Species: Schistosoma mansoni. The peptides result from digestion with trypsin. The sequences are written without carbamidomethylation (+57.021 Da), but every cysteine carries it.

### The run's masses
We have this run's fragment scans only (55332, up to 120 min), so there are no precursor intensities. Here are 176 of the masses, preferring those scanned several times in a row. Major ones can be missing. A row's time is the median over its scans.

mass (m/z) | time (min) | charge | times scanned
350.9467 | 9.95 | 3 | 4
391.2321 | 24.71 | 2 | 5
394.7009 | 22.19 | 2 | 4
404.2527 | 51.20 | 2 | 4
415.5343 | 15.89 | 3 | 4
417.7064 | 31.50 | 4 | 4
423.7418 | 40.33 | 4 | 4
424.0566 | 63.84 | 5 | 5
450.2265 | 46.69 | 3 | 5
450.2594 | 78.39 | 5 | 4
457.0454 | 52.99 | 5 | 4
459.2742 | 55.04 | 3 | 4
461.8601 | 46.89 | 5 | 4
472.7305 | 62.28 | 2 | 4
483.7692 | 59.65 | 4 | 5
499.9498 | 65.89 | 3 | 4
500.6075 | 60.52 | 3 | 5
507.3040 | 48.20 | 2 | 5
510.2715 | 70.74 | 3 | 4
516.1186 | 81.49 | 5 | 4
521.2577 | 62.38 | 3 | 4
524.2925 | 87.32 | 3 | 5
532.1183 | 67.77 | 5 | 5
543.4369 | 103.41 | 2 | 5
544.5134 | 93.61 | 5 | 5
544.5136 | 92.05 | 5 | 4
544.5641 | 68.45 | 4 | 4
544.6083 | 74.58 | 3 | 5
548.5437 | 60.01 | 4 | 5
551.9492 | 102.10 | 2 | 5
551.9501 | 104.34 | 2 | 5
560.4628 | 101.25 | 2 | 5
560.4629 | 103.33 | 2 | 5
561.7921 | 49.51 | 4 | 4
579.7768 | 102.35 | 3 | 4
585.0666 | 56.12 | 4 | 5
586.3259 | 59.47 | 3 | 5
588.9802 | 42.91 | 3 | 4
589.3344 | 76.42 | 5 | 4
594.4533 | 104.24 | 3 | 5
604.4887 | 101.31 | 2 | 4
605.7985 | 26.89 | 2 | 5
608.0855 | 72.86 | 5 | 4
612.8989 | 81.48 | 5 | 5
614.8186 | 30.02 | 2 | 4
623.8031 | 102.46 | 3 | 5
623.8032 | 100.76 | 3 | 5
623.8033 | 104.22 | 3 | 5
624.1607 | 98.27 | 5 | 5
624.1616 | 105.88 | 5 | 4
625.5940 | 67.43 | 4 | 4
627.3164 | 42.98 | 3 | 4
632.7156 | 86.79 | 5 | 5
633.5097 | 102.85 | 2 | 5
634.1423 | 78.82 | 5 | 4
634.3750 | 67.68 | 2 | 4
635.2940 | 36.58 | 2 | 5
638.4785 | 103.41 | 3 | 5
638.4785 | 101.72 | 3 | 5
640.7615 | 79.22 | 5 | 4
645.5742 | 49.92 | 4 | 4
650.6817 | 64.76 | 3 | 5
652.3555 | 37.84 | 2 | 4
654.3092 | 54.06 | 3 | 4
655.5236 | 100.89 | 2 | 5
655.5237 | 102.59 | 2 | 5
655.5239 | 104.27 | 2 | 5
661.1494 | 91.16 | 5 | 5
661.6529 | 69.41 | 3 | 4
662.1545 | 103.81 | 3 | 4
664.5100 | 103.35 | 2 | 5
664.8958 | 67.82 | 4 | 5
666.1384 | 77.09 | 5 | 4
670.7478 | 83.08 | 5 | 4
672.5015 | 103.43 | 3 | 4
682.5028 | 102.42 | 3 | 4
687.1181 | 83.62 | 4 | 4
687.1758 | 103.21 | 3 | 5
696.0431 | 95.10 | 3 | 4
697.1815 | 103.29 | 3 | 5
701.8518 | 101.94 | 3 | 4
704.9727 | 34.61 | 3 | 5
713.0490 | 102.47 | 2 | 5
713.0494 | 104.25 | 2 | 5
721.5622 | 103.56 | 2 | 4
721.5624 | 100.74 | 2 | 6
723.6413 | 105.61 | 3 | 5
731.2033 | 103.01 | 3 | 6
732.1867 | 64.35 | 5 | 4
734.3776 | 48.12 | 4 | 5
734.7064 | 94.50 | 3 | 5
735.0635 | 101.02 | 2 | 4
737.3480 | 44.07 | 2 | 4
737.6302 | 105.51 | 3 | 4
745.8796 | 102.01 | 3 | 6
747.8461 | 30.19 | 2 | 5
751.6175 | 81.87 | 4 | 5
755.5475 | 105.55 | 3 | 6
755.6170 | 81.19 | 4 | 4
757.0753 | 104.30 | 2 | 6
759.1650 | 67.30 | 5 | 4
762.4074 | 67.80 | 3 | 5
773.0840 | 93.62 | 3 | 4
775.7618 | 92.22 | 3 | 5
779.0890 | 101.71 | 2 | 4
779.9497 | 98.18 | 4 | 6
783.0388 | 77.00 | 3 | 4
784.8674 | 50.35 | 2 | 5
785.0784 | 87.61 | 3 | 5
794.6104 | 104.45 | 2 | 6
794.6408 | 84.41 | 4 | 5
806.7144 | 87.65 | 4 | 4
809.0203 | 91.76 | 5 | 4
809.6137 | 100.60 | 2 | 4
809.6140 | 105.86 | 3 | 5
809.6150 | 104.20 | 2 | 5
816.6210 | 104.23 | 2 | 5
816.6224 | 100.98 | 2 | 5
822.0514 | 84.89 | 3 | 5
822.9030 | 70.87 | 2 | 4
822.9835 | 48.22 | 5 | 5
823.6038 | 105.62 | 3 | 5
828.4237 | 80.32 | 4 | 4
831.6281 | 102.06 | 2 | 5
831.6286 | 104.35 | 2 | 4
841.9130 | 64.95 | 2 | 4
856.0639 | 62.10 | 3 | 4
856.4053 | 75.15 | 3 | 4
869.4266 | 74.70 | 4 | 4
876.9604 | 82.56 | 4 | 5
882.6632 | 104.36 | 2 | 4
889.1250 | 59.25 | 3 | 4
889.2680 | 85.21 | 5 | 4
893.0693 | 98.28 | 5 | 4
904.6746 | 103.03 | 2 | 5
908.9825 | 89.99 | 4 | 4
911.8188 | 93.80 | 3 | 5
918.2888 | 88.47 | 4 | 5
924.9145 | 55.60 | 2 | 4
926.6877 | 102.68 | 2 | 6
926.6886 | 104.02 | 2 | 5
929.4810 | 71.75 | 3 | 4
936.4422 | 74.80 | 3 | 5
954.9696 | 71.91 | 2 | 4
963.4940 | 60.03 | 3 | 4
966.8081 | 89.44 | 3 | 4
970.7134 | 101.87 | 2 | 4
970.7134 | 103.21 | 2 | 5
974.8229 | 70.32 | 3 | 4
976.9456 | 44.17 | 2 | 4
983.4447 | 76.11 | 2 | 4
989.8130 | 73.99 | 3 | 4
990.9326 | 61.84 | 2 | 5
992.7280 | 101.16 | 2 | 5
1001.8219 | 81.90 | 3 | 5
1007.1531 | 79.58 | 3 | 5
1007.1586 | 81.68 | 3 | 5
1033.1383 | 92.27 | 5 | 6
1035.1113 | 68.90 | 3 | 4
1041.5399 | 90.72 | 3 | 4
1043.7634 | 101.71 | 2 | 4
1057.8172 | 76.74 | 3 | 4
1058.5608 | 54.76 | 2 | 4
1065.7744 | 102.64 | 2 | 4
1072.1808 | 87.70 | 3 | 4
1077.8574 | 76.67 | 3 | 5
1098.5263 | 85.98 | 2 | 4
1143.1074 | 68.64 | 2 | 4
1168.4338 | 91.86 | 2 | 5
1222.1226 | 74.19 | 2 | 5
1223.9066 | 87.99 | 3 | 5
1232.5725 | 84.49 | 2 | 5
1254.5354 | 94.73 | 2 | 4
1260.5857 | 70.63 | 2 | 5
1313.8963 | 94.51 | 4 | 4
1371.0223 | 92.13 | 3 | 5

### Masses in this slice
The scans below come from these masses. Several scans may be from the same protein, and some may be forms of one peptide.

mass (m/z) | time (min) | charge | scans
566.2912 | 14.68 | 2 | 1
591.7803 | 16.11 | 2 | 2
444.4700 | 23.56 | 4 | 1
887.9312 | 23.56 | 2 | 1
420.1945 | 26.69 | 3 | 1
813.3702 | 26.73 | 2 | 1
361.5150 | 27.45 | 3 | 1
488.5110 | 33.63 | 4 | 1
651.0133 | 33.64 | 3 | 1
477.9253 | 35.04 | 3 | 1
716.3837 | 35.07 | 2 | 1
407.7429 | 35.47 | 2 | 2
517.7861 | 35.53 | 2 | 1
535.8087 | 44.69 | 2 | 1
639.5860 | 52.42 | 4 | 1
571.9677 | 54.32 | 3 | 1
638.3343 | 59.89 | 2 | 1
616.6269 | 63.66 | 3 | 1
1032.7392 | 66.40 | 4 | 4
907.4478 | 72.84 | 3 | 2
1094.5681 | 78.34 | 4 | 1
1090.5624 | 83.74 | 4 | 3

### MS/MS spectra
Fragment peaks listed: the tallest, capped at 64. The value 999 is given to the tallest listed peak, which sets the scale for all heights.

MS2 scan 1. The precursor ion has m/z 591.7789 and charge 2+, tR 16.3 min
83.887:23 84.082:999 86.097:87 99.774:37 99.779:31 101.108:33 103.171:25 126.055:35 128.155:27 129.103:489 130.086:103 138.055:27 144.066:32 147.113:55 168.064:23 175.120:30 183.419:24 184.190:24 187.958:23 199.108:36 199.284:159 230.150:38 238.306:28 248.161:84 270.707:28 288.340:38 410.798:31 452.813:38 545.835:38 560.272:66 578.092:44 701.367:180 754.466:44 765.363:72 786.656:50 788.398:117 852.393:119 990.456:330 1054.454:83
First choice: KSDSPM[Oxidation]CITK 99%
Protein: Tr-type G domain-containing protein (A0A5K4F8X9)
Matched peaks:
* 84.082 = imm. K-NH3
* 86.097 = imm. L/I
* 101.108 = a1
* 129.103 = y1-H2O
* 130.086 = y1-NH3
* 147.113 = y1
* 199.108 = b2-NH3
* 230.150 = y2-H2O
* 248.161 = y2
* 701.367 = y6-CH4SO
* 765.363 = y6
* 788.398 = y7-CH4SO
* 852.393 = y7
* 990.456 = y9-CH4SO
* 1054.454 = y9

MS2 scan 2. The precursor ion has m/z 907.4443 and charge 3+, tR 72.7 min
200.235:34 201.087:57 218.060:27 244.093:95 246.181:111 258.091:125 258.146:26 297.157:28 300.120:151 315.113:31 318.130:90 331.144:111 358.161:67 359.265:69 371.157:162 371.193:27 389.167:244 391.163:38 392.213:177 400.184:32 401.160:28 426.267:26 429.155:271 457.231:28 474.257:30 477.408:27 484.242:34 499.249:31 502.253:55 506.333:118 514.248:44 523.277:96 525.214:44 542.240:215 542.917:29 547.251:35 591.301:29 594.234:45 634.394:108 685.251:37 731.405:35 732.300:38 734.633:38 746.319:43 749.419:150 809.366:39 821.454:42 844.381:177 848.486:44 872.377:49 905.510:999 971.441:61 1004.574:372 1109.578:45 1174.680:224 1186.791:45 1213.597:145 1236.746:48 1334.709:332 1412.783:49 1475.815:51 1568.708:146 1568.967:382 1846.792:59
First choice: STEAIEDVPCGNICGLVGVDQFIVK 99%
Protein: Tr-type G domain-containing protein (A0A5K4F8X9)
Matched peaks:
* 201.087 = int. EA
* 218.060 = int. CG
* 244.093 = int. DQ
* 246.181 = y2
* 258.091 = int. PC
* 300.120 = b3-H2O
* 315.113 = int. PCG
* 318.130 = b3
* 331.144 = int. ICG
* 358.161 = int. IED
* 359.265 = y3
* 371.157 = b4-H2O
* 371.193 = int. VGVD
* 389.167 = b4
* 391.163 = int. DQF
* 400.184 = int. GVDQ
* 429.155 = int. PCGN
* 457.231 = int. IEDV
* 474.257 = a5
* 484.242 = b5-H2O
* 502.253 = b5
* 506.333 = y4
* 542.240 = int. PCGNI
* 634.394 = y5
* 731.405 = y6-H2O
* 746.319 = b7
* 749.419 = y6
* 848.486 = y7
* 905.510 = y8
* 1004.574 = y9
* 1174.680 = y11
* 1334.709 = y12

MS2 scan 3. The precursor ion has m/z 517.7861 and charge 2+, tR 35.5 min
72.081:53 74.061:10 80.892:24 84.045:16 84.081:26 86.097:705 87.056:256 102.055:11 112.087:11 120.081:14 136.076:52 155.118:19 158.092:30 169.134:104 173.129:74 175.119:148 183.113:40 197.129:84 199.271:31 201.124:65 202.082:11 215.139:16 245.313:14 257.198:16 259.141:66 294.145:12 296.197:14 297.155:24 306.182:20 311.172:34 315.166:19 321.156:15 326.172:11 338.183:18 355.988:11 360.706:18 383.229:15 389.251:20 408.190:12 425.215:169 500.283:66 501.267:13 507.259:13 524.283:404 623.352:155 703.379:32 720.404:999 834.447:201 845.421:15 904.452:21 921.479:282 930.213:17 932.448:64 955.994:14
First choice: ISNPVVSYR 99%
Protein: Tr-type G domain-containing protein (A0A5K4F8X9)
Matched peaks:
* 72.081 = imm. V
* 86.097 = imm. L/I
* 87.056 = imm. N
* 112.087 = imm. R-NH3
* 136.076 = imm. Y
* 158.092 = y1-NH3
* 169.134 = int. PV-CO
* 173.129 = a2
* 175.119 = y1
* 183.113 = b2-H2O
* 197.129 = int. PV
* 201.124 = b2
* 202.082 = int. SN
* 296.197 = int. PVV
* 297.155 = b3-H2O
* 311.172 = int. NPV
* 315.166 = b3
* 321.156 = y2-NH3
* 338.183 = y2
* 360.706 = y6 2+
* 383.229 = int. PVVS
* 408.190 = y3-NH3
* 425.215 = y3
* 507.259 = y4-NH3
* 524.283 = y4
* 623.352 = y5
* 703.379 = y6-NH3
* 720.404 = y6
* 834.447 = y7
* 904.452 = y8-NH3
* 921.479 = y8

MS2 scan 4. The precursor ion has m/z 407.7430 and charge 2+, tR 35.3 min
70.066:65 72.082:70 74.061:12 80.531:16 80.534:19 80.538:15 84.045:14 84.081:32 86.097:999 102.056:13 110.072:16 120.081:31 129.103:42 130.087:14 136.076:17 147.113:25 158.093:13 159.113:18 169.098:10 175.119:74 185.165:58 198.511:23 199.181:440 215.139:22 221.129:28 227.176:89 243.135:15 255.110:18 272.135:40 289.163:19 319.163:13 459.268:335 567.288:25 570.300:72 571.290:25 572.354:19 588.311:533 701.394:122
First choice: LLEGLNR 99%
Protein: Tr-type G domain-containing protein (A0A5K4F8X9)
Matched peaks:
* 84.045 = imm. E-H2O
* 86.097 = imm. L/I
* 102.056 = imm. E
* 158.093 = y1-NH3
* 175.119 = y1
* 199.181 = a2
* 215.139 = int. LE-CO
* 227.176 = b2
* 243.135 = int. LE
* 272.135 = y2-NH3
* 289.163 = y2
* 459.268 = y4
* 570.300 = y5-H2O
* 571.290 = y5-NH3
* 588.311 = y5
* 701.394 = y6

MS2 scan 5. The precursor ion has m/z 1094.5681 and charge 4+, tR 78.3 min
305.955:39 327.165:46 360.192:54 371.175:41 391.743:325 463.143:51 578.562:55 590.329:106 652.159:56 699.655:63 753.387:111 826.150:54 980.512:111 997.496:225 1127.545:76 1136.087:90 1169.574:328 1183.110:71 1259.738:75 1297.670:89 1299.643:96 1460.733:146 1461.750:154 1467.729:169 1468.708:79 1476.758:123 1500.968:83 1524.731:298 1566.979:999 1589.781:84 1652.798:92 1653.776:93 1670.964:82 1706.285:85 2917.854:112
First choice: RCFYASVLTAKPCLLEPVYLVEIQGPATAM[Oxidation]GGIYSTLNR 90%
Protein: Tr-type G domain-containing protein (A0A5K4F8X9)
Matched peaks:
* 327.165 = int. GPAT
* 360.192 = int. PVY
* 371.175 = int. PCL
* 590.329 = y5
* 753.387 = y6
* 980.512 = y9
* 997.496 = b8
* 1127.545 = y10
* 1169.574 = b10
* 1183.110 = b20-NH3 2+
* 1297.670 = b11
* 1299.643 = y12
* 1467.729 = y14
* 1524.731 = y15
* 1652.798 = y16

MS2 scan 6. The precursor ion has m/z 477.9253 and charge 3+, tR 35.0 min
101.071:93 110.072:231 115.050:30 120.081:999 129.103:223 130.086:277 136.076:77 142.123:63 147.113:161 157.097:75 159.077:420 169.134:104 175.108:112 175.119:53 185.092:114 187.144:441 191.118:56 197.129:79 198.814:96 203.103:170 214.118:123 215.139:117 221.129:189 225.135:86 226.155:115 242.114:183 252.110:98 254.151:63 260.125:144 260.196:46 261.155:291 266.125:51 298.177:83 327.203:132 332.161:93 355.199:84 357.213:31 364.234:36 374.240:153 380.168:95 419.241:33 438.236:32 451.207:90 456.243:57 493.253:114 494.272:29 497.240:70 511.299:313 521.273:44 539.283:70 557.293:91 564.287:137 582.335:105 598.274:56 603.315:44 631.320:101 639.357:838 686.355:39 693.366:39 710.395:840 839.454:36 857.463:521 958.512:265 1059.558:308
First choice: TGTITTFAGAHNLK 99%
Protein: Tr-type G domain-containing protein (A0A5K4F8X9)
Matched peaks:
* 110.072 = imm. H
* 120.081 = imm. F
* 129.103 = y1-H2O
* 130.086 = y1-NH3
* 147.113 = y1
* 159.077 = b2
* 175.108 = int. TT-CO
* 185.092 = int. TT-H2O
* 187.144 = int. TI-CO
* 197.129 = int. TI-H2O
* 203.103 = int. TT
* 215.139 = int. TI
* 242.114 = b3-H2O
* 252.110 = int. HN
* 260.125 = b3
* 260.196 = y2
* 266.125 = int. GAH
* 355.199 = b4-H2O
* 357.213 = y3-NH3
* 374.240 = y3
* 380.168 = int. GAHN
* 456.243 = b5-H2O
* 494.272 = y4-NH3
* 511.299 = y4
* 521.273 = y10-H2O 2+
* 557.293 = b6-H2O
* 582.335 = y5
* 639.357 = y6
* 693.366 = y7-NH3
* 710.395 = y7
* 857.463 = y8
* 958.512 = y9
* 1059.558 = y10

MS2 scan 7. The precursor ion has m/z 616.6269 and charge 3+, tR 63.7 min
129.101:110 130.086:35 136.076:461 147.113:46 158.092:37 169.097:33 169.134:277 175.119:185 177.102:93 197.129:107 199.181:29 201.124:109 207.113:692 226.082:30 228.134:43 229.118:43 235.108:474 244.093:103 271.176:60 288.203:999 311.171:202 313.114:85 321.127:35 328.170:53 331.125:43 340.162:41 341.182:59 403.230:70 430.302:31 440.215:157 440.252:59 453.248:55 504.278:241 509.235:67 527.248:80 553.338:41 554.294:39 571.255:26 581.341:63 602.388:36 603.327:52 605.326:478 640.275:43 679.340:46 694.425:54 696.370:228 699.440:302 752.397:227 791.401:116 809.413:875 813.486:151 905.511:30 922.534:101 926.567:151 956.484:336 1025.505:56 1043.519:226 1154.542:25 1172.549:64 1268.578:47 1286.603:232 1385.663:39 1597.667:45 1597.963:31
First choice: AYMPVNESFGFTTDLR 99%
Protein: Tr-type G domain-containing protein (A0A5K4F8X9)
Matched peaks:
* 136.076 = imm. Y
* 158.092 = y1-NH3
* 169.134 = int. PV-CO
* 175.119 = y1
* 197.129 = int. PV
* 201.124 = int. DL-CO
* 207.113 = a2
* 226.082 = int. NE-H2O
* 229.118 = int. DL
* 235.108 = b2
* 244.093 = int. NE
* 271.176 = y2-NH3
* 288.203 = y2
* 311.171 = int. PVN
* 313.114 = int. NES-H2O
* 328.170 = int. MPV
* 331.125 = int. NES
* 403.230 = y3
* 440.215 = int. PVNE
* 504.278 = y4
* 527.248 = int. PVNES
* 605.326 = y5
* 752.397 = y6
* 791.401 = y7-H2O
* 809.413 = y7
* 956.484 = y8
* 1025.505 = y9-H2O
* 1043.519 = y9
* 1154.542 = y10-H2O
* 1172.549 = y10
* 1286.603 = y11
* 1385.663 = y12

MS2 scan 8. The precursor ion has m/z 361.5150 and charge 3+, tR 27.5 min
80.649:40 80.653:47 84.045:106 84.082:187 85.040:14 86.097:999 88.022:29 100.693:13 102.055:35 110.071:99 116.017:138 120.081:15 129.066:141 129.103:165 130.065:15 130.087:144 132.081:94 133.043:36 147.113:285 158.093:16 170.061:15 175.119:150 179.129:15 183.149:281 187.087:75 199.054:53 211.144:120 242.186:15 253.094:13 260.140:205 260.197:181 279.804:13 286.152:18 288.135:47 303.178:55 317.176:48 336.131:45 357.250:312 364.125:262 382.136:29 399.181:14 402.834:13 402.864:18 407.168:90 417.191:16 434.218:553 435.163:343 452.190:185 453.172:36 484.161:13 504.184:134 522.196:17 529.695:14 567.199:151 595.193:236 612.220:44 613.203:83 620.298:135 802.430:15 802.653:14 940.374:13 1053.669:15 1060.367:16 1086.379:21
First choice: EDHACIPLK 99%
Protein: Tr-type G domain-containing protein (A0A5K4F8X9)
Matched peaks:
* 84.045 = imm. E-H2O
* 84.082 = imm. K-NH3
* 86.097 = imm. L/I
* 102.055 = a1
* 110.071 = imm. H
* 129.103 = y1-H2O
* 130.087 = y1-NH3
* 133.043 = imm. C(cam)
* 147.113 = y1
* 179.129 = y3 2+
* 183.149 = int. IP-CO
* 211.144 = int. IP
* 242.186 = y2-H2O
* 253.094 = int. DH
* 260.197 = y2
* 357.250 = y3
* 364.125 = b3-H2O
* 382.136 = b3
* 435.163 = b4-H2O
* 453.172 = b4
* 484.161 = int. DHAC
* 595.193 = b5-H2O
* 613.203 = b5

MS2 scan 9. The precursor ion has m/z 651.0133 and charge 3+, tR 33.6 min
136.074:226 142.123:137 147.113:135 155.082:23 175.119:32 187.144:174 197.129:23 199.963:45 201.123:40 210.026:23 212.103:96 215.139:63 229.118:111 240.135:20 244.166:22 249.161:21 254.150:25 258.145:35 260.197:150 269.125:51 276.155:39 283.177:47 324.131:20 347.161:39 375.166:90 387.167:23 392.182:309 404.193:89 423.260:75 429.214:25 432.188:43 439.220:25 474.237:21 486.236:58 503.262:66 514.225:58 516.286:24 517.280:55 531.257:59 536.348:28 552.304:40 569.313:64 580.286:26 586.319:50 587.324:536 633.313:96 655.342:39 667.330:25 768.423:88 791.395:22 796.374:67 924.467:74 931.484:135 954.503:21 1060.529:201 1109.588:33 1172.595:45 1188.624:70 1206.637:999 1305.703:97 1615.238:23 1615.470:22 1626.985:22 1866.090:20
First choice: ITGPNYVPGKKEDLYEK 99%
Protein: Tr-type G domain-containing protein (A0A5K4F8X9)
Matched peaks:
* 136.074 = imm. Y
* 147.113 = y1
* 187.144 = a2
* 197.129 = b2-H2O
* 215.139 = b2
* 244.166 = a3
* 254.150 = b3-H2O
* 258.145 = y2-H2O
* 269.125 = int. GPN
* 276.155 = y2
* 283.177 = int. PGK
* 375.166 = int. PNY
* 392.182 = int. DLY
* 432.188 = int. GPNY
* 439.220 = y3
* 474.237 = int. PNYV
* 552.304 = y4
* 655.342 = int. PGKKED
* 667.330 = y5
* 796.374 = y6
* 924.467 = y7
* 1109.588 = y9
* 1188.624 = y10-H2O
* 1206.637 = y10
* 1305.703 = y11

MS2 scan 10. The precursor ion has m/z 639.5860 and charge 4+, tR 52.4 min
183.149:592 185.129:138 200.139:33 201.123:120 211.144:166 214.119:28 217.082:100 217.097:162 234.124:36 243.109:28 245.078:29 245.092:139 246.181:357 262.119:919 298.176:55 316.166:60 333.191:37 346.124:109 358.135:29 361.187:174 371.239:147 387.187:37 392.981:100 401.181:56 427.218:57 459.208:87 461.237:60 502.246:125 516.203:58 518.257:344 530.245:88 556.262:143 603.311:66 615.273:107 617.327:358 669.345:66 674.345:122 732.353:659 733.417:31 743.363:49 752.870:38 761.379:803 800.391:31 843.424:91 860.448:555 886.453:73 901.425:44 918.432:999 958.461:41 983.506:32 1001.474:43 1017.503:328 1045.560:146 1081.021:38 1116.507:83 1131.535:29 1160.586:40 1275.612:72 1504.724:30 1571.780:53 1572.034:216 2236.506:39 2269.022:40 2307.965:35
First choice: ALPLSEELAKDIDDGKVSANQDVK 90%
Protein: Tr-type G domain-containing protein (A0A5K4F8X9)
Matched peaks:
* 185.129 = b2
* 246.181 = y2
* 298.176 = int. PLS
* 346.124 = int. SEE
* 358.135 = int. NQD
* 401.181 = int. SANQ
* 427.218 = int. PLSE
* 459.208 = int. LSEE
* 556.262 = int. PLSEE
* 603.311 = y5
* 669.345 = int. PLSEEL
* 674.345 = y6
* 743.363 = y7-H2O
* 761.379 = y7
* 843.424 = y8-NH3
* 860.448 = y8
* 1045.560 = y10
* 1081.021 = y20 2+
* 1160.586 = y11
* 1275.612 = y12

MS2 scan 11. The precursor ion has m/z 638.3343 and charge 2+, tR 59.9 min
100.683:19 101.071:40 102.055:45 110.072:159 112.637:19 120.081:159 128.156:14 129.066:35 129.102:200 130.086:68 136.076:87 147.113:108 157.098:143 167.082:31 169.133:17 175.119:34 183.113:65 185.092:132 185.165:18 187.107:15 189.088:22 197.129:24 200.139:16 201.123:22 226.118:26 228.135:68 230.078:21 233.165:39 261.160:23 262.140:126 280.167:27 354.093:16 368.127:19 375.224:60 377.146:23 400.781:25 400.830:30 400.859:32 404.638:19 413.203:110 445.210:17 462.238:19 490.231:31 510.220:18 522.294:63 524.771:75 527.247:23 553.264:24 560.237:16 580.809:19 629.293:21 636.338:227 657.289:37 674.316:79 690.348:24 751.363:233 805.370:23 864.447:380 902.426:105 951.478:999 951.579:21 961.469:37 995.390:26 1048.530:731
First choice: AGVPSLDNFLDK 99%
Protein: Tr-type G domain-containing protein (A0A5K4F8X9)
Matched peaks:
* 101.071 = a2
* 120.081 = imm. F
* 129.066 = b2
* 129.102 = y1-H2O
* 130.086 = y1-NH3
* 147.113 = y1
* 157.098 = int. GV
* 167.082 = int. PS-H2O
* 169.133 = int. VP-CO
* 183.113 = int. SL-H2O
* 185.092 = int. PS
* 197.129 = int. VP
* 200.139 = a3
* 201.123 = int. SL
* 228.135 = b3
* 230.078 = int. DN
* 233.165 = int. FL-CO
* 261.160 = int. FL
* 262.140 = y2
* 375.224 = y3
* 377.146 = int. DNF
* 413.203 = int. PSLD
* 490.231 = int. LDNF
* 522.294 = y4
* 524.771 = y9 2+
* 527.247 = int. PSLDN
* 636.338 = y5
* 674.316 = int. PSLDNF
* 751.363 = y6
* 864.447 = y7
* 951.478 = y8
* 1048.530 = y9

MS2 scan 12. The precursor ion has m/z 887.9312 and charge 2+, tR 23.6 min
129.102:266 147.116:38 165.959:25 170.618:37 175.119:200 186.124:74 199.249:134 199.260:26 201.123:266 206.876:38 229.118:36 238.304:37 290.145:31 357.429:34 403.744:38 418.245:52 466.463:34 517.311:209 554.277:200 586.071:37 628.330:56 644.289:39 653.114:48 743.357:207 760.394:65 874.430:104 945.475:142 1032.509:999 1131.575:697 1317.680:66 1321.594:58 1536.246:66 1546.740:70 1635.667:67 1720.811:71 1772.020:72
First choice: DIDDGKVSANQDVKDR 99%
Protein: Tr-type G domain-containing protein (A0A5K4F8X9)
Matched peaks:
* 175.119 = y1
* 186.124 = int. GK
* 201.123 = a2
* 229.118 = b2
* 290.145 = y2
* 418.245 = y3
* 517.311 = y4
* 644.289 = b6
* 743.357 = b7
* 760.394 = y6
* 874.430 = y7
* 945.475 = y8
* 1032.509 = y9
* 1131.575 = y10
* 1546.740 = y14

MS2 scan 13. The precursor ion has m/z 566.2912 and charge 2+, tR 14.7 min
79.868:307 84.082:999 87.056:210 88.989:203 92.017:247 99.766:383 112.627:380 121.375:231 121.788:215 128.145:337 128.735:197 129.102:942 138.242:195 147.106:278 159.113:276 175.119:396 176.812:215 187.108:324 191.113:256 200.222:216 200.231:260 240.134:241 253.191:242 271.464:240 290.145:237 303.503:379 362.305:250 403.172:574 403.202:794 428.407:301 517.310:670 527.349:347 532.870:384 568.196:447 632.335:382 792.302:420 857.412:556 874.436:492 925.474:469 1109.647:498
Relative to scan 12, the neutral mass is about 643.28 Da lighter. Recurring here: that scan's y1, y2, y4 and y7.
First choice: VSANQDVKDR 99%
Protein: Tr-type G domain-containing protein (A0A5K4F8X9)
Matched peaks:
* 84.082 = imm. K-NH3
* 87.056 = imm. N
* 159.113 = a2
* 175.119 = y1
* 187.108 = b2
* 240.134 = b3-H2O
* 290.145 = y2
* 517.310 = y4
* 632.335 = y5
* 857.412 = y7-NH3
* 874.436 = y7

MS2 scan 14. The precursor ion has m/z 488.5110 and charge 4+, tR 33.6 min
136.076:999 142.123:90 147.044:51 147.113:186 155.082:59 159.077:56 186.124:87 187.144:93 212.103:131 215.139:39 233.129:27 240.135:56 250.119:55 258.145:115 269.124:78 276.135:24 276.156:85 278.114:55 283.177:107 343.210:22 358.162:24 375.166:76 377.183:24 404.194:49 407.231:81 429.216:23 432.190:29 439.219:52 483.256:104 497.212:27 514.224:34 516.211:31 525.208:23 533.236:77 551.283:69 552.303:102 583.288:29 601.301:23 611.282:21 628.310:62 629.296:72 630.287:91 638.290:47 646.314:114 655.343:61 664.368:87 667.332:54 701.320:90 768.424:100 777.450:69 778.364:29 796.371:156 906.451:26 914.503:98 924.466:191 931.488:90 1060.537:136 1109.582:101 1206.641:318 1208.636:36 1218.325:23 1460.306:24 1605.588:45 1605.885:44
Same neutral mass as scan 9, at another charge and at about the same time. The peaks in common include that scan's y2, y3, y4, y5, y6, y7, y9 and y10.
First choice: ITGPNYVPGKKEDLYEK 99%
Protein: Tr-type G domain-containing protein (A0A5K4F8X9)
Matched peaks:
* 136.076 = imm. Y
* 147.113 = y1
* 155.082 = int. GP
* 159.077 = int. TG
* 186.124 = int. GK
* 187.144 = a2
* 212.103 = int. PN
* 215.139 = b2
* 250.119 = int. NY-CO
* 258.145 = y2-H2O
* 269.124 = int. GPN
* 276.156 = y2
* 278.114 = int. NY
* 283.177 = int. PGK
* 358.162 = int. EDL
* 375.166 = int. PNY
* 377.183 = int. NYV
* 432.190 = int. GPNY
* 439.219 = y3
* 483.256 = b5
* 552.303 = y4
* 628.310 = b6-H2O
* 629.296 = b6-NH3
* 646.314 = b6
* 655.343 = int. PGKKED
* 667.332 = y5
* 778.364 = y6-H2O
* 796.371 = y6
* 906.451 = y7-H2O
* 924.466 = y7
* 1109.582 = y9
* 1206.641 = y10
Looks chimeric with: YGDSQHIIGSPYK (3+, m/z 488.91): y3 407.231, y5 551.283, y6 664.368, y7 777.450, y8 914.503

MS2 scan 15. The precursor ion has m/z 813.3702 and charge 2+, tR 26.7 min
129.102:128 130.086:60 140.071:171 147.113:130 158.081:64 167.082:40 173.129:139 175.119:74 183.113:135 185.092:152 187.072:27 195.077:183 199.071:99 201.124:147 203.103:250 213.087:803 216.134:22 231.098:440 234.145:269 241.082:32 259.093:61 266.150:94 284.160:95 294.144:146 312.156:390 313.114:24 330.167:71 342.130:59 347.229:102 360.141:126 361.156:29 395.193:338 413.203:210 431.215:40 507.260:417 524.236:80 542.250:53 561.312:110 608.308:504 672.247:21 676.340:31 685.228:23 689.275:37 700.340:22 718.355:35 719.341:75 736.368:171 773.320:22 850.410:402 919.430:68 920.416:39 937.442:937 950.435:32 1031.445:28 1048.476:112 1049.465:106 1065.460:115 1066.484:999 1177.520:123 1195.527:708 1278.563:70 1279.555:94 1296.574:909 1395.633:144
First choice: ETVTEESNQTCLSK 99%
Protein: Tr-type G domain-containing protein (A0A5K4F8X9)
Matched peaks:
* 129.102 = y1-H2O
* 130.086 = y1-NH3
* 147.113 = y1
* 173.129 = int. TV-CO
* 183.113 = int. TV-H2O
* 201.124 = int. TV
* 203.103 = a2
* 213.087 = b2-H2O
* 216.134 = y2-H2O
* 231.098 = b2
* 234.145 = y2
* 241.082 = int. EE-H2O
* 259.093 = int. EE
* 312.156 = b3-H2O
* 330.167 = b3
* 342.130 = int. TEE-H2O
* 347.229 = y3
* 360.141 = int. TEE
* 361.156 = int. CLS
* 413.203 = b4-H2O
* 431.215 = b4
* 507.260 = y4
* 542.250 = b5-H2O
* 608.308 = y5
* 718.355 = y6-H2O
* 719.341 = y6-NH3
* 736.368 = y6
* 850.410 = y7
* 919.430 = y8-H2O
* 920.416 = y8-NH3
* 937.442 = y8
* 1048.476 = y9-H2O
* 1049.465 = y9-NH3
* 1066.484 = y9
* 1177.520 = y10-H2O
* 1195.527 = y10
* 1278.563 = y11-H2O
* 1279.555 = y11-NH3
* 1296.574 = y11
* 1395.633 = y12

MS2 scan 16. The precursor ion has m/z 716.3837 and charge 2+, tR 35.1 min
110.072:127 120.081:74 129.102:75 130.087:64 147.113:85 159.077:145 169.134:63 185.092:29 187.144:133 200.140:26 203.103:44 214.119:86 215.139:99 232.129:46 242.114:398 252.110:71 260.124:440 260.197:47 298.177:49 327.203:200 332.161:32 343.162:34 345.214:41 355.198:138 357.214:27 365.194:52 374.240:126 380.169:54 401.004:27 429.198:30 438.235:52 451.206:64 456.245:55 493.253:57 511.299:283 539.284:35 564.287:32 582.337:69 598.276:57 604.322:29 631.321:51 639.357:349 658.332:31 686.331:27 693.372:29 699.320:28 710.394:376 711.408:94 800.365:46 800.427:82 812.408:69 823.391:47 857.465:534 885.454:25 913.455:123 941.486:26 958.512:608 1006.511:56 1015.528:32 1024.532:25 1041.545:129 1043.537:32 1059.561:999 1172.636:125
Same neutral mass as scan 6, at another charge and at about the same time. Recurring here: scan 6's y3, y4, y5, y6, y7, y8, y9 and y10.
First choice: TGTITTFAGAHNLK 99%
Protein: Tr-type G domain-containing protein (A0A5K4F8X9)
Matched peaks:
* 110.072 = imm. H
* 120.081 = imm. F
* 129.102 = y1-H2O
* 130.087 = y1-NH3
* 147.113 = y1
* 159.077 = b2
* 185.092 = int. TT-H2O
* 187.144 = int. TI-CO
* 203.103 = int. TT
* 215.139 = int. TI
* 232.129 = a3
* 242.114 = b3-H2O
* 252.110 = int. HN
* 260.124 = b3
* 260.197 = y2
* 355.198 = b4-H2O
* 357.214 = y3-NH3
* 365.194 = int. HNL
* 374.240 = y3
* 380.169 = int. GAHN
* 456.245 = b5-H2O
* 511.299 = y4
* 582.337 = y5
* 639.357 = y6
* 693.372 = y7-NH3
* 710.394 = y7
* 857.465 = y8
* 941.486 = y9-NH3
* 958.512 = y9
* 1041.545 = y10-H2O
* 1059.561 = y10
* 1172.636 = y11

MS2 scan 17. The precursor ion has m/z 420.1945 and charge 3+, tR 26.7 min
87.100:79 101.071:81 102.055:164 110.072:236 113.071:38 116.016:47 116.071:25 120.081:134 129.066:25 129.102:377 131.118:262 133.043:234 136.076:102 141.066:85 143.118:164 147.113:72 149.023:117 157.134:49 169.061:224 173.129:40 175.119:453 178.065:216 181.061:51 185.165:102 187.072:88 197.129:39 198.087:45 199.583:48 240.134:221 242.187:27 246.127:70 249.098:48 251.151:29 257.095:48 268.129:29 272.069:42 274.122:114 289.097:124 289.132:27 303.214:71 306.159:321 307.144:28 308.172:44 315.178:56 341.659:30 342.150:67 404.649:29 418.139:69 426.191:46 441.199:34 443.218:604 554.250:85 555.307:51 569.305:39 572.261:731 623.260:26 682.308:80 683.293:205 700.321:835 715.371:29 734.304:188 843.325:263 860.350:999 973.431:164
First choice: EGVLCQEHMR 99%
Protein: Tr-type G domain-containing protein (A0A5K4F8X9)
Matched peaks:
* 101.071 = imm. Q
* 102.055 = a1
* 110.072 = imm. H
* 133.043 = imm. C(cam)
* 169.061 = b2-H2O
* 175.119 = y1
* 187.072 = b2
* 246.127 = int. LC-CO
* 268.129 = b3-H2O
* 274.122 = int. LC
* 289.097 = int. CQ
* 289.132 = y2-NH3
* 306.159 = y2
* 341.659 = y5-H2O 2+
* 342.150 = y5-NH3 2+
* 418.139 = int. CQE
* 426.191 = y3-NH3
* 443.218 = y3
* 554.250 = y4-H2O
* 572.261 = y4
* 682.308 = y5-H2O
* 683.293 = y5-NH3
* 700.321 = y5
* 843.325 = y6-NH3
* 860.350 = y6
* 973.431 = y7

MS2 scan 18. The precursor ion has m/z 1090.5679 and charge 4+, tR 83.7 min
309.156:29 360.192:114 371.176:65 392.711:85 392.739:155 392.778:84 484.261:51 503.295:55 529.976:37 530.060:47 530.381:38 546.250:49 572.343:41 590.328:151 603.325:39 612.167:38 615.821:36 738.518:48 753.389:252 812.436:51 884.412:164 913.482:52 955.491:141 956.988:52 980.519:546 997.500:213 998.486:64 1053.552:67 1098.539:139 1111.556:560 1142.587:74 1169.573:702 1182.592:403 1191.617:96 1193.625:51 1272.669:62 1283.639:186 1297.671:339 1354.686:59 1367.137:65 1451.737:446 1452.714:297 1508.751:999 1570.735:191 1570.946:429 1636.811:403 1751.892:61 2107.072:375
Relative to scan 5, the neutral mass is about 16.00 Da lighter. Recurring here: scan 5's b8, b10, b11, y5, y6 and y9. Shifted by that mass: scan 5's y10 to 1111.556, y12 to 1283.639, y14 to 1451.737, y15 to 1508.751, y16 to 1636.811.
First choice: RCFYASVLTAKPCLLEPVYLVEIQGPATAMGGIYSTLNR 99%
Protein: Tr-type G domain-containing protein (A0A5K4F8X9)
Matched peaks:
* 360.192 = int. PVY
* 371.176 = int. PCL
* 484.261 = int. PCLL
* 503.295 = y4
* 572.343 = int. PVYLV
* 590.328 = y5
* 753.389 = y6
* 884.412 = b7
* 955.491 = b16 2+
* 980.519 = y9
* 997.500 = b8
* 1053.552 = b18 2+
* 1098.539 = b9
* 1111.556 = y10
* 1169.573 = b10
* 1182.592 = y11
* 1191.617 = b20 2+
* 1283.639 = y12
* 1297.671 = b11
* 1354.686 = y13
* 1451.737 = y14
* 1508.751 = y15
* 1636.811 = y16

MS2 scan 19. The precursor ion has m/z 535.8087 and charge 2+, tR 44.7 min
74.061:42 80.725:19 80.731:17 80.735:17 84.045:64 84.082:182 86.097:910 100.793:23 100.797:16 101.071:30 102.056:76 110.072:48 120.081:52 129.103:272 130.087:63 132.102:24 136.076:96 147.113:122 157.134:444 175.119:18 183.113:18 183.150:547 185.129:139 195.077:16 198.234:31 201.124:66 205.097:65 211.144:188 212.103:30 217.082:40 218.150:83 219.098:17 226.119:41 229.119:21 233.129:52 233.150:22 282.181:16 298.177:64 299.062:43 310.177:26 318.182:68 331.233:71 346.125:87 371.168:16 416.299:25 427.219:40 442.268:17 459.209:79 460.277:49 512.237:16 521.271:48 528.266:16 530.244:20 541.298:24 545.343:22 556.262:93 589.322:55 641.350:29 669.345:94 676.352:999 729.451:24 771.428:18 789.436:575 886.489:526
First choice: ALPLSEELAK 99%
Protein: Tr-type G domain-containing protein (A0A5K4F8X9)
Matched peaks:
* 84.045 = imm. E-H2O
* 84.082 = imm. K-NH3
* 86.097 = imm. L/I
* 102.056 = imm. E
* 129.103 = y1-H2O
* 130.087 = y1-NH3
* 147.113 = y1
* 157.134 = a2
* 183.150 = int. LP-CO
* 185.129 = b2
* 201.124 = y2-NH3
* 211.144 = int. LP
* 217.082 = int. SE
* 218.150 = y2
* 282.181 = b3
* 298.177 = int. PLS
* 331.233 = y3
* 346.125 = int. SEE
* 427.219 = int. PLSE
* 442.268 = y4-H2O
* 459.209 = int. LSEE
* 460.277 = y4
* 556.262 = int. PLSEE
* 589.322 = y5
* 669.345 = int. PLSEEL
* 676.352 = y6
* 771.428 = y7-H2O
* 789.436 = y7
* 886.489 = y8

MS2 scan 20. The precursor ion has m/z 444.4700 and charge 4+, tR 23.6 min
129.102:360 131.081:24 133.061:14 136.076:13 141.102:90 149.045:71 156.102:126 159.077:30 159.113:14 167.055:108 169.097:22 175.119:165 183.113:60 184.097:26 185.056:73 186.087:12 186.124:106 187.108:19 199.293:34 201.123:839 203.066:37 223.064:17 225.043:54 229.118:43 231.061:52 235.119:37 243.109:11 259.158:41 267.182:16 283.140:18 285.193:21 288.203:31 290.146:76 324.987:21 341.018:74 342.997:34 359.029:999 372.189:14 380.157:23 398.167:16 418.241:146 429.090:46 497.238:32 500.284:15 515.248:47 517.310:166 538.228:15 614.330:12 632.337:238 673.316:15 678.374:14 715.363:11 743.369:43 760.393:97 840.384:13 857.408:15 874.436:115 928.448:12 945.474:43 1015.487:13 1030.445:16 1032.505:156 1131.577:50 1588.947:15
Same neutral mass as scan 12, at another charge and at about the same time. Recurring here: that scan's y2, y3, y4, y6, y7, y8, y9 and y10.
First choice: DIDDGKVSANQDVKDR 99%
Protein: Tr-type G domain-containing protein (A0A5K4F8X9)
Matched peaks:
* 131.081 = int. SA-CO
* 159.077 = int. SA
* 159.113 = int. VS-CO
* 169.097 = int. VS-H2O
* 175.119 = y1
* 186.087 = int. AN
* 186.124 = int. GK
* 187.108 = int. VS
* 201.123 = a2
* 203.066 = int. DD-CO
* 229.118 = b2
* 231.061 = int. DD
* 243.109 = int. NQ
* 259.158 = y4 2+
* 285.193 = int. GKV
* 290.146 = y2
* 372.189 = int. VSAN
* 418.241 = y3
* 500.284 = y4-NH3
* 517.310 = y4
* 614.330 = y5-H2O
* 632.337 = y5
* 760.393 = y6
* 857.408 = y7-NH3
* 874.436 = y7
* 928.448 = y8-NH3
* 945.474 = y8
* 1032.505 = y9
* 1131.577 = y10

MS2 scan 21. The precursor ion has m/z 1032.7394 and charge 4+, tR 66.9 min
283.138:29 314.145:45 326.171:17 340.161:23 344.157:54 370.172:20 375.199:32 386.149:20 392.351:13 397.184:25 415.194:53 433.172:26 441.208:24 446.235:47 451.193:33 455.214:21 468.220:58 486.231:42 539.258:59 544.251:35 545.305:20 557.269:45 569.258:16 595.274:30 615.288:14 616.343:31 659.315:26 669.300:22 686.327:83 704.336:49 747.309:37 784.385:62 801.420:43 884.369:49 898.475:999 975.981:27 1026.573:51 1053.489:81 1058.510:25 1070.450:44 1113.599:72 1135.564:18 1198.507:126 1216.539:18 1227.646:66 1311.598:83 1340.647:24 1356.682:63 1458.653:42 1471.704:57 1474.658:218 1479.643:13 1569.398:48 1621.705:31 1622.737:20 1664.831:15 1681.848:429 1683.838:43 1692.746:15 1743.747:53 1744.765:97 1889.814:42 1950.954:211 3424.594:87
First choice: AATGGQAFPQCVFDHWQIYPGDPLDENSKPGQAVAEAR 90%
Protein: Tr-type G domain-containing protein (A0A5K4F8X9)
Matched peaks:
* 283.138 = b4-H2O
* 314.145 = int. GGQA
* 326.171 = int. DPL
* 340.161 = b5-H2O
* 344.157 = int. TGGQ
* 375.199 = y3
* 386.149 = int. PQC
* 433.172 = int. YPGD
* 446.235 = y4
* 455.214 = int. PLDE
* 468.220 = b6-H2O
* 486.231 = b6
* 539.258 = b7-H2O
* 545.305 = y5
* 557.269 = b7
* 569.258 = int. PLDEN
* 595.274 = int. PGDPLD
* 616.343 = y6
* 686.327 = b8-H2O
* 704.336 = b8
* 747.309 = int. PQCVFD
* 801.420 = y8
* 898.475 = y9
* 975.981 = y19 2+
* 1026.573 = y10
* 1113.599 = y11
* 1227.646 = y12
* 1356.682 = y13
* 1471.704 = y14
* 1664.831 = y16-NH3
* 1681.848 = y16
* 1950.954 = y19
* 3424.594 = y30

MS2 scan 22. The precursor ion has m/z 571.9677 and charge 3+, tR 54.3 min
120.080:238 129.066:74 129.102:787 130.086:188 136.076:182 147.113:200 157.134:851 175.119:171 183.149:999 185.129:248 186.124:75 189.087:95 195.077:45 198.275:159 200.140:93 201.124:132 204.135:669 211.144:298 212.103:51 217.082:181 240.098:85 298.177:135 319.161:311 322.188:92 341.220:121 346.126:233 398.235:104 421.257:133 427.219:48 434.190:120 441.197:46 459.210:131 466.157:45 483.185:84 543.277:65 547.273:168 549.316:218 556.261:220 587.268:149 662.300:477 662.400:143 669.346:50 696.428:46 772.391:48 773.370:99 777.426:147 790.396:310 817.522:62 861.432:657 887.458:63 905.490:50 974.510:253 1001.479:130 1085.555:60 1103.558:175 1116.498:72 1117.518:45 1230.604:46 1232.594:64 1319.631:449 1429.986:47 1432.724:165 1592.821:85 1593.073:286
Relative to scan 19, this peptide measures about 643.28 Da heavier. The peaks in common include scan 19's b2 and y1. Moved by the same mass: that scan's y2 to 861.432 (y8 here), y3 to 974.510 (y9 here), y4 to 1103.558 (y10 here), y5 to 1232.594 (y11 here), y6 to 1319.631 (y12 here).
First choice: ALPLSEELAKDIDDGK 99%
Protein: Tr-type G domain-containing protein (A0A5K4F8X9)
Matched peaks:
* 129.102 = y1-H2O
* 130.086 = y1-NH3
* 147.113 = y1
* 157.134 = a2
* 183.149 = int. LP-CO
* 185.129 = b2
* 186.124 = y2-H2O
* 189.087 = int. SE-CO
* 200.140 = int. AK
* 201.124 = int. LS
* 204.135 = y2
* 211.144 = int. LP
* 217.082 = int. SE
* 298.177 = int. PLS
* 319.161 = y3
* 346.126 = int. SEE
* 427.219 = int. PLSE
* 434.190 = y4
* 459.210 = int. LSEE
* 543.277 = y10-H2O 2+
* 547.273 = y5
* 556.261 = int. PLSEE
* 662.300 = y6
* 669.346 = int. PLSEEL
* 772.391 = y7-H2O
* 773.370 = y7-NH3
* 790.396 = y7
* 861.432 = y8
* 974.510 = y9
* 1085.555 = y10-H2O
* 1103.558 = y10
* 1232.594 = y11
* 1319.631 = y12
* 1432.724 = y13

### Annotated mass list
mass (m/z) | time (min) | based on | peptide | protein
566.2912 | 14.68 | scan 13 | VSANQDVKDR | Tr-type G domain-containing protein (A0A5K4F8X9)
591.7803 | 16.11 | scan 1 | KSDSPM[Oxidation]CITK | Tr-type G domain-containing protein (A0A5K4F8X9)
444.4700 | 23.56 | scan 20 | DIDDGKVSANQDVKDR | Tr-type G domain-containing protein (A0A5K4F8X9)
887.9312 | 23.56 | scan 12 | DIDDGKVSANQDVKDR | Tr-type G domain-containing protein (A0A5K4F8X9)
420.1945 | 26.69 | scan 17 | EGVLCQEHMR | Tr-type G domain-containing protein (A0A5K4F8X9)
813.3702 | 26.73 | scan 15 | ETVTEESNQTCLSK | Tr-type G domain-containing protein (A0A5K4F8X9)
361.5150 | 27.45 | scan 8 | EDHACIPLK | Tr-type G domain-containing protein (A0A5K4F8X9)
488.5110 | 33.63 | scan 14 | ITGPNYVPGKKEDLYEK | Tr-type G domain-containing protein (A0A5K4F8X9)
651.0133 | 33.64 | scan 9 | ITGPNYVPGKKEDLYEK | Tr-type G domain-containing protein (A0A5K4F8X9)
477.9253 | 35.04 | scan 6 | TGTITTFAGAHNLK | Tr-type G domain-containing protein (A0A5K4F8X9)
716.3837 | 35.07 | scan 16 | TGTITTFAGAHNLK | Tr-type G domain-containing protein (A0A5K4F8X9)
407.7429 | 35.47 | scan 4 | LLEGLNR | Tr-type G domain-containing protein (A0A5K4F8X9)
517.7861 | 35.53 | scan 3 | ISNPVVSYR | Tr-type G domain-containing protein (A0A5K4F8X9)
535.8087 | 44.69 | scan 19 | ALPLSEELAK | Tr-type G domain-containing protein (A0A5K4F8X9)
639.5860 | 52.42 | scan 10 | ALPLSEELAKDIDDGKVSANQDVK | Tr-type G domain-containing protein (A0A5K4F8X9)
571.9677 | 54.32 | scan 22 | ALPLSEELAKDIDDGK | Tr-type G domain-containing protein (A0A5K4F8X9)
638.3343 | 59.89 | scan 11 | AGVPSLDNFLDK | Tr-type G domain-containing protein (A0A5K4F8X9)
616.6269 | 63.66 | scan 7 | AYMPVNESFGFTTDLR | Tr-type G domain-containing protein (A0A5K4F8X9)
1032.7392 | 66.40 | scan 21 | AATGGQAFPQCVFDHWQIYPGDPLDENSKPGQAVAEAR | Tr-type G domain-containing protein (A0A5K4F8X9)
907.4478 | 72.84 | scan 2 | STEAIEDVPCGNICGLVGVDQFIVK | Tr-type G domain-containing protein (A0A5K4F8X9)
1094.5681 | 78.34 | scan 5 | RCFYASVLTAKPCLLEPVYLVEIQGPATAM[Oxidation]GGIYSTLNR | Tr-type G domain-containing protein (A0A5K4F8X9)
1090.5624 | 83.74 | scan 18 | RCFYASVLTAKPCLLEPVYLVEIQGPATAMGGIYSTLNR | Tr-type G domain-containing protein (A0A5K4F8X9)

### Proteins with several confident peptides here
- Scans 1, 2, 3, 4, 5, 6, 7, 8, 9, 10, 11, 12, 13, 14, 15, 16, 17, 18, 19, 20, 21 and 22: 18 peptides of Tr-type G domain-containing protein (A0A5K4F8X9). These scans cover residues 421-437, 449-487, 512-518, 555-586, 598-623, 681-690, 719-757, 768-831 and 838-849 of its 850 residues.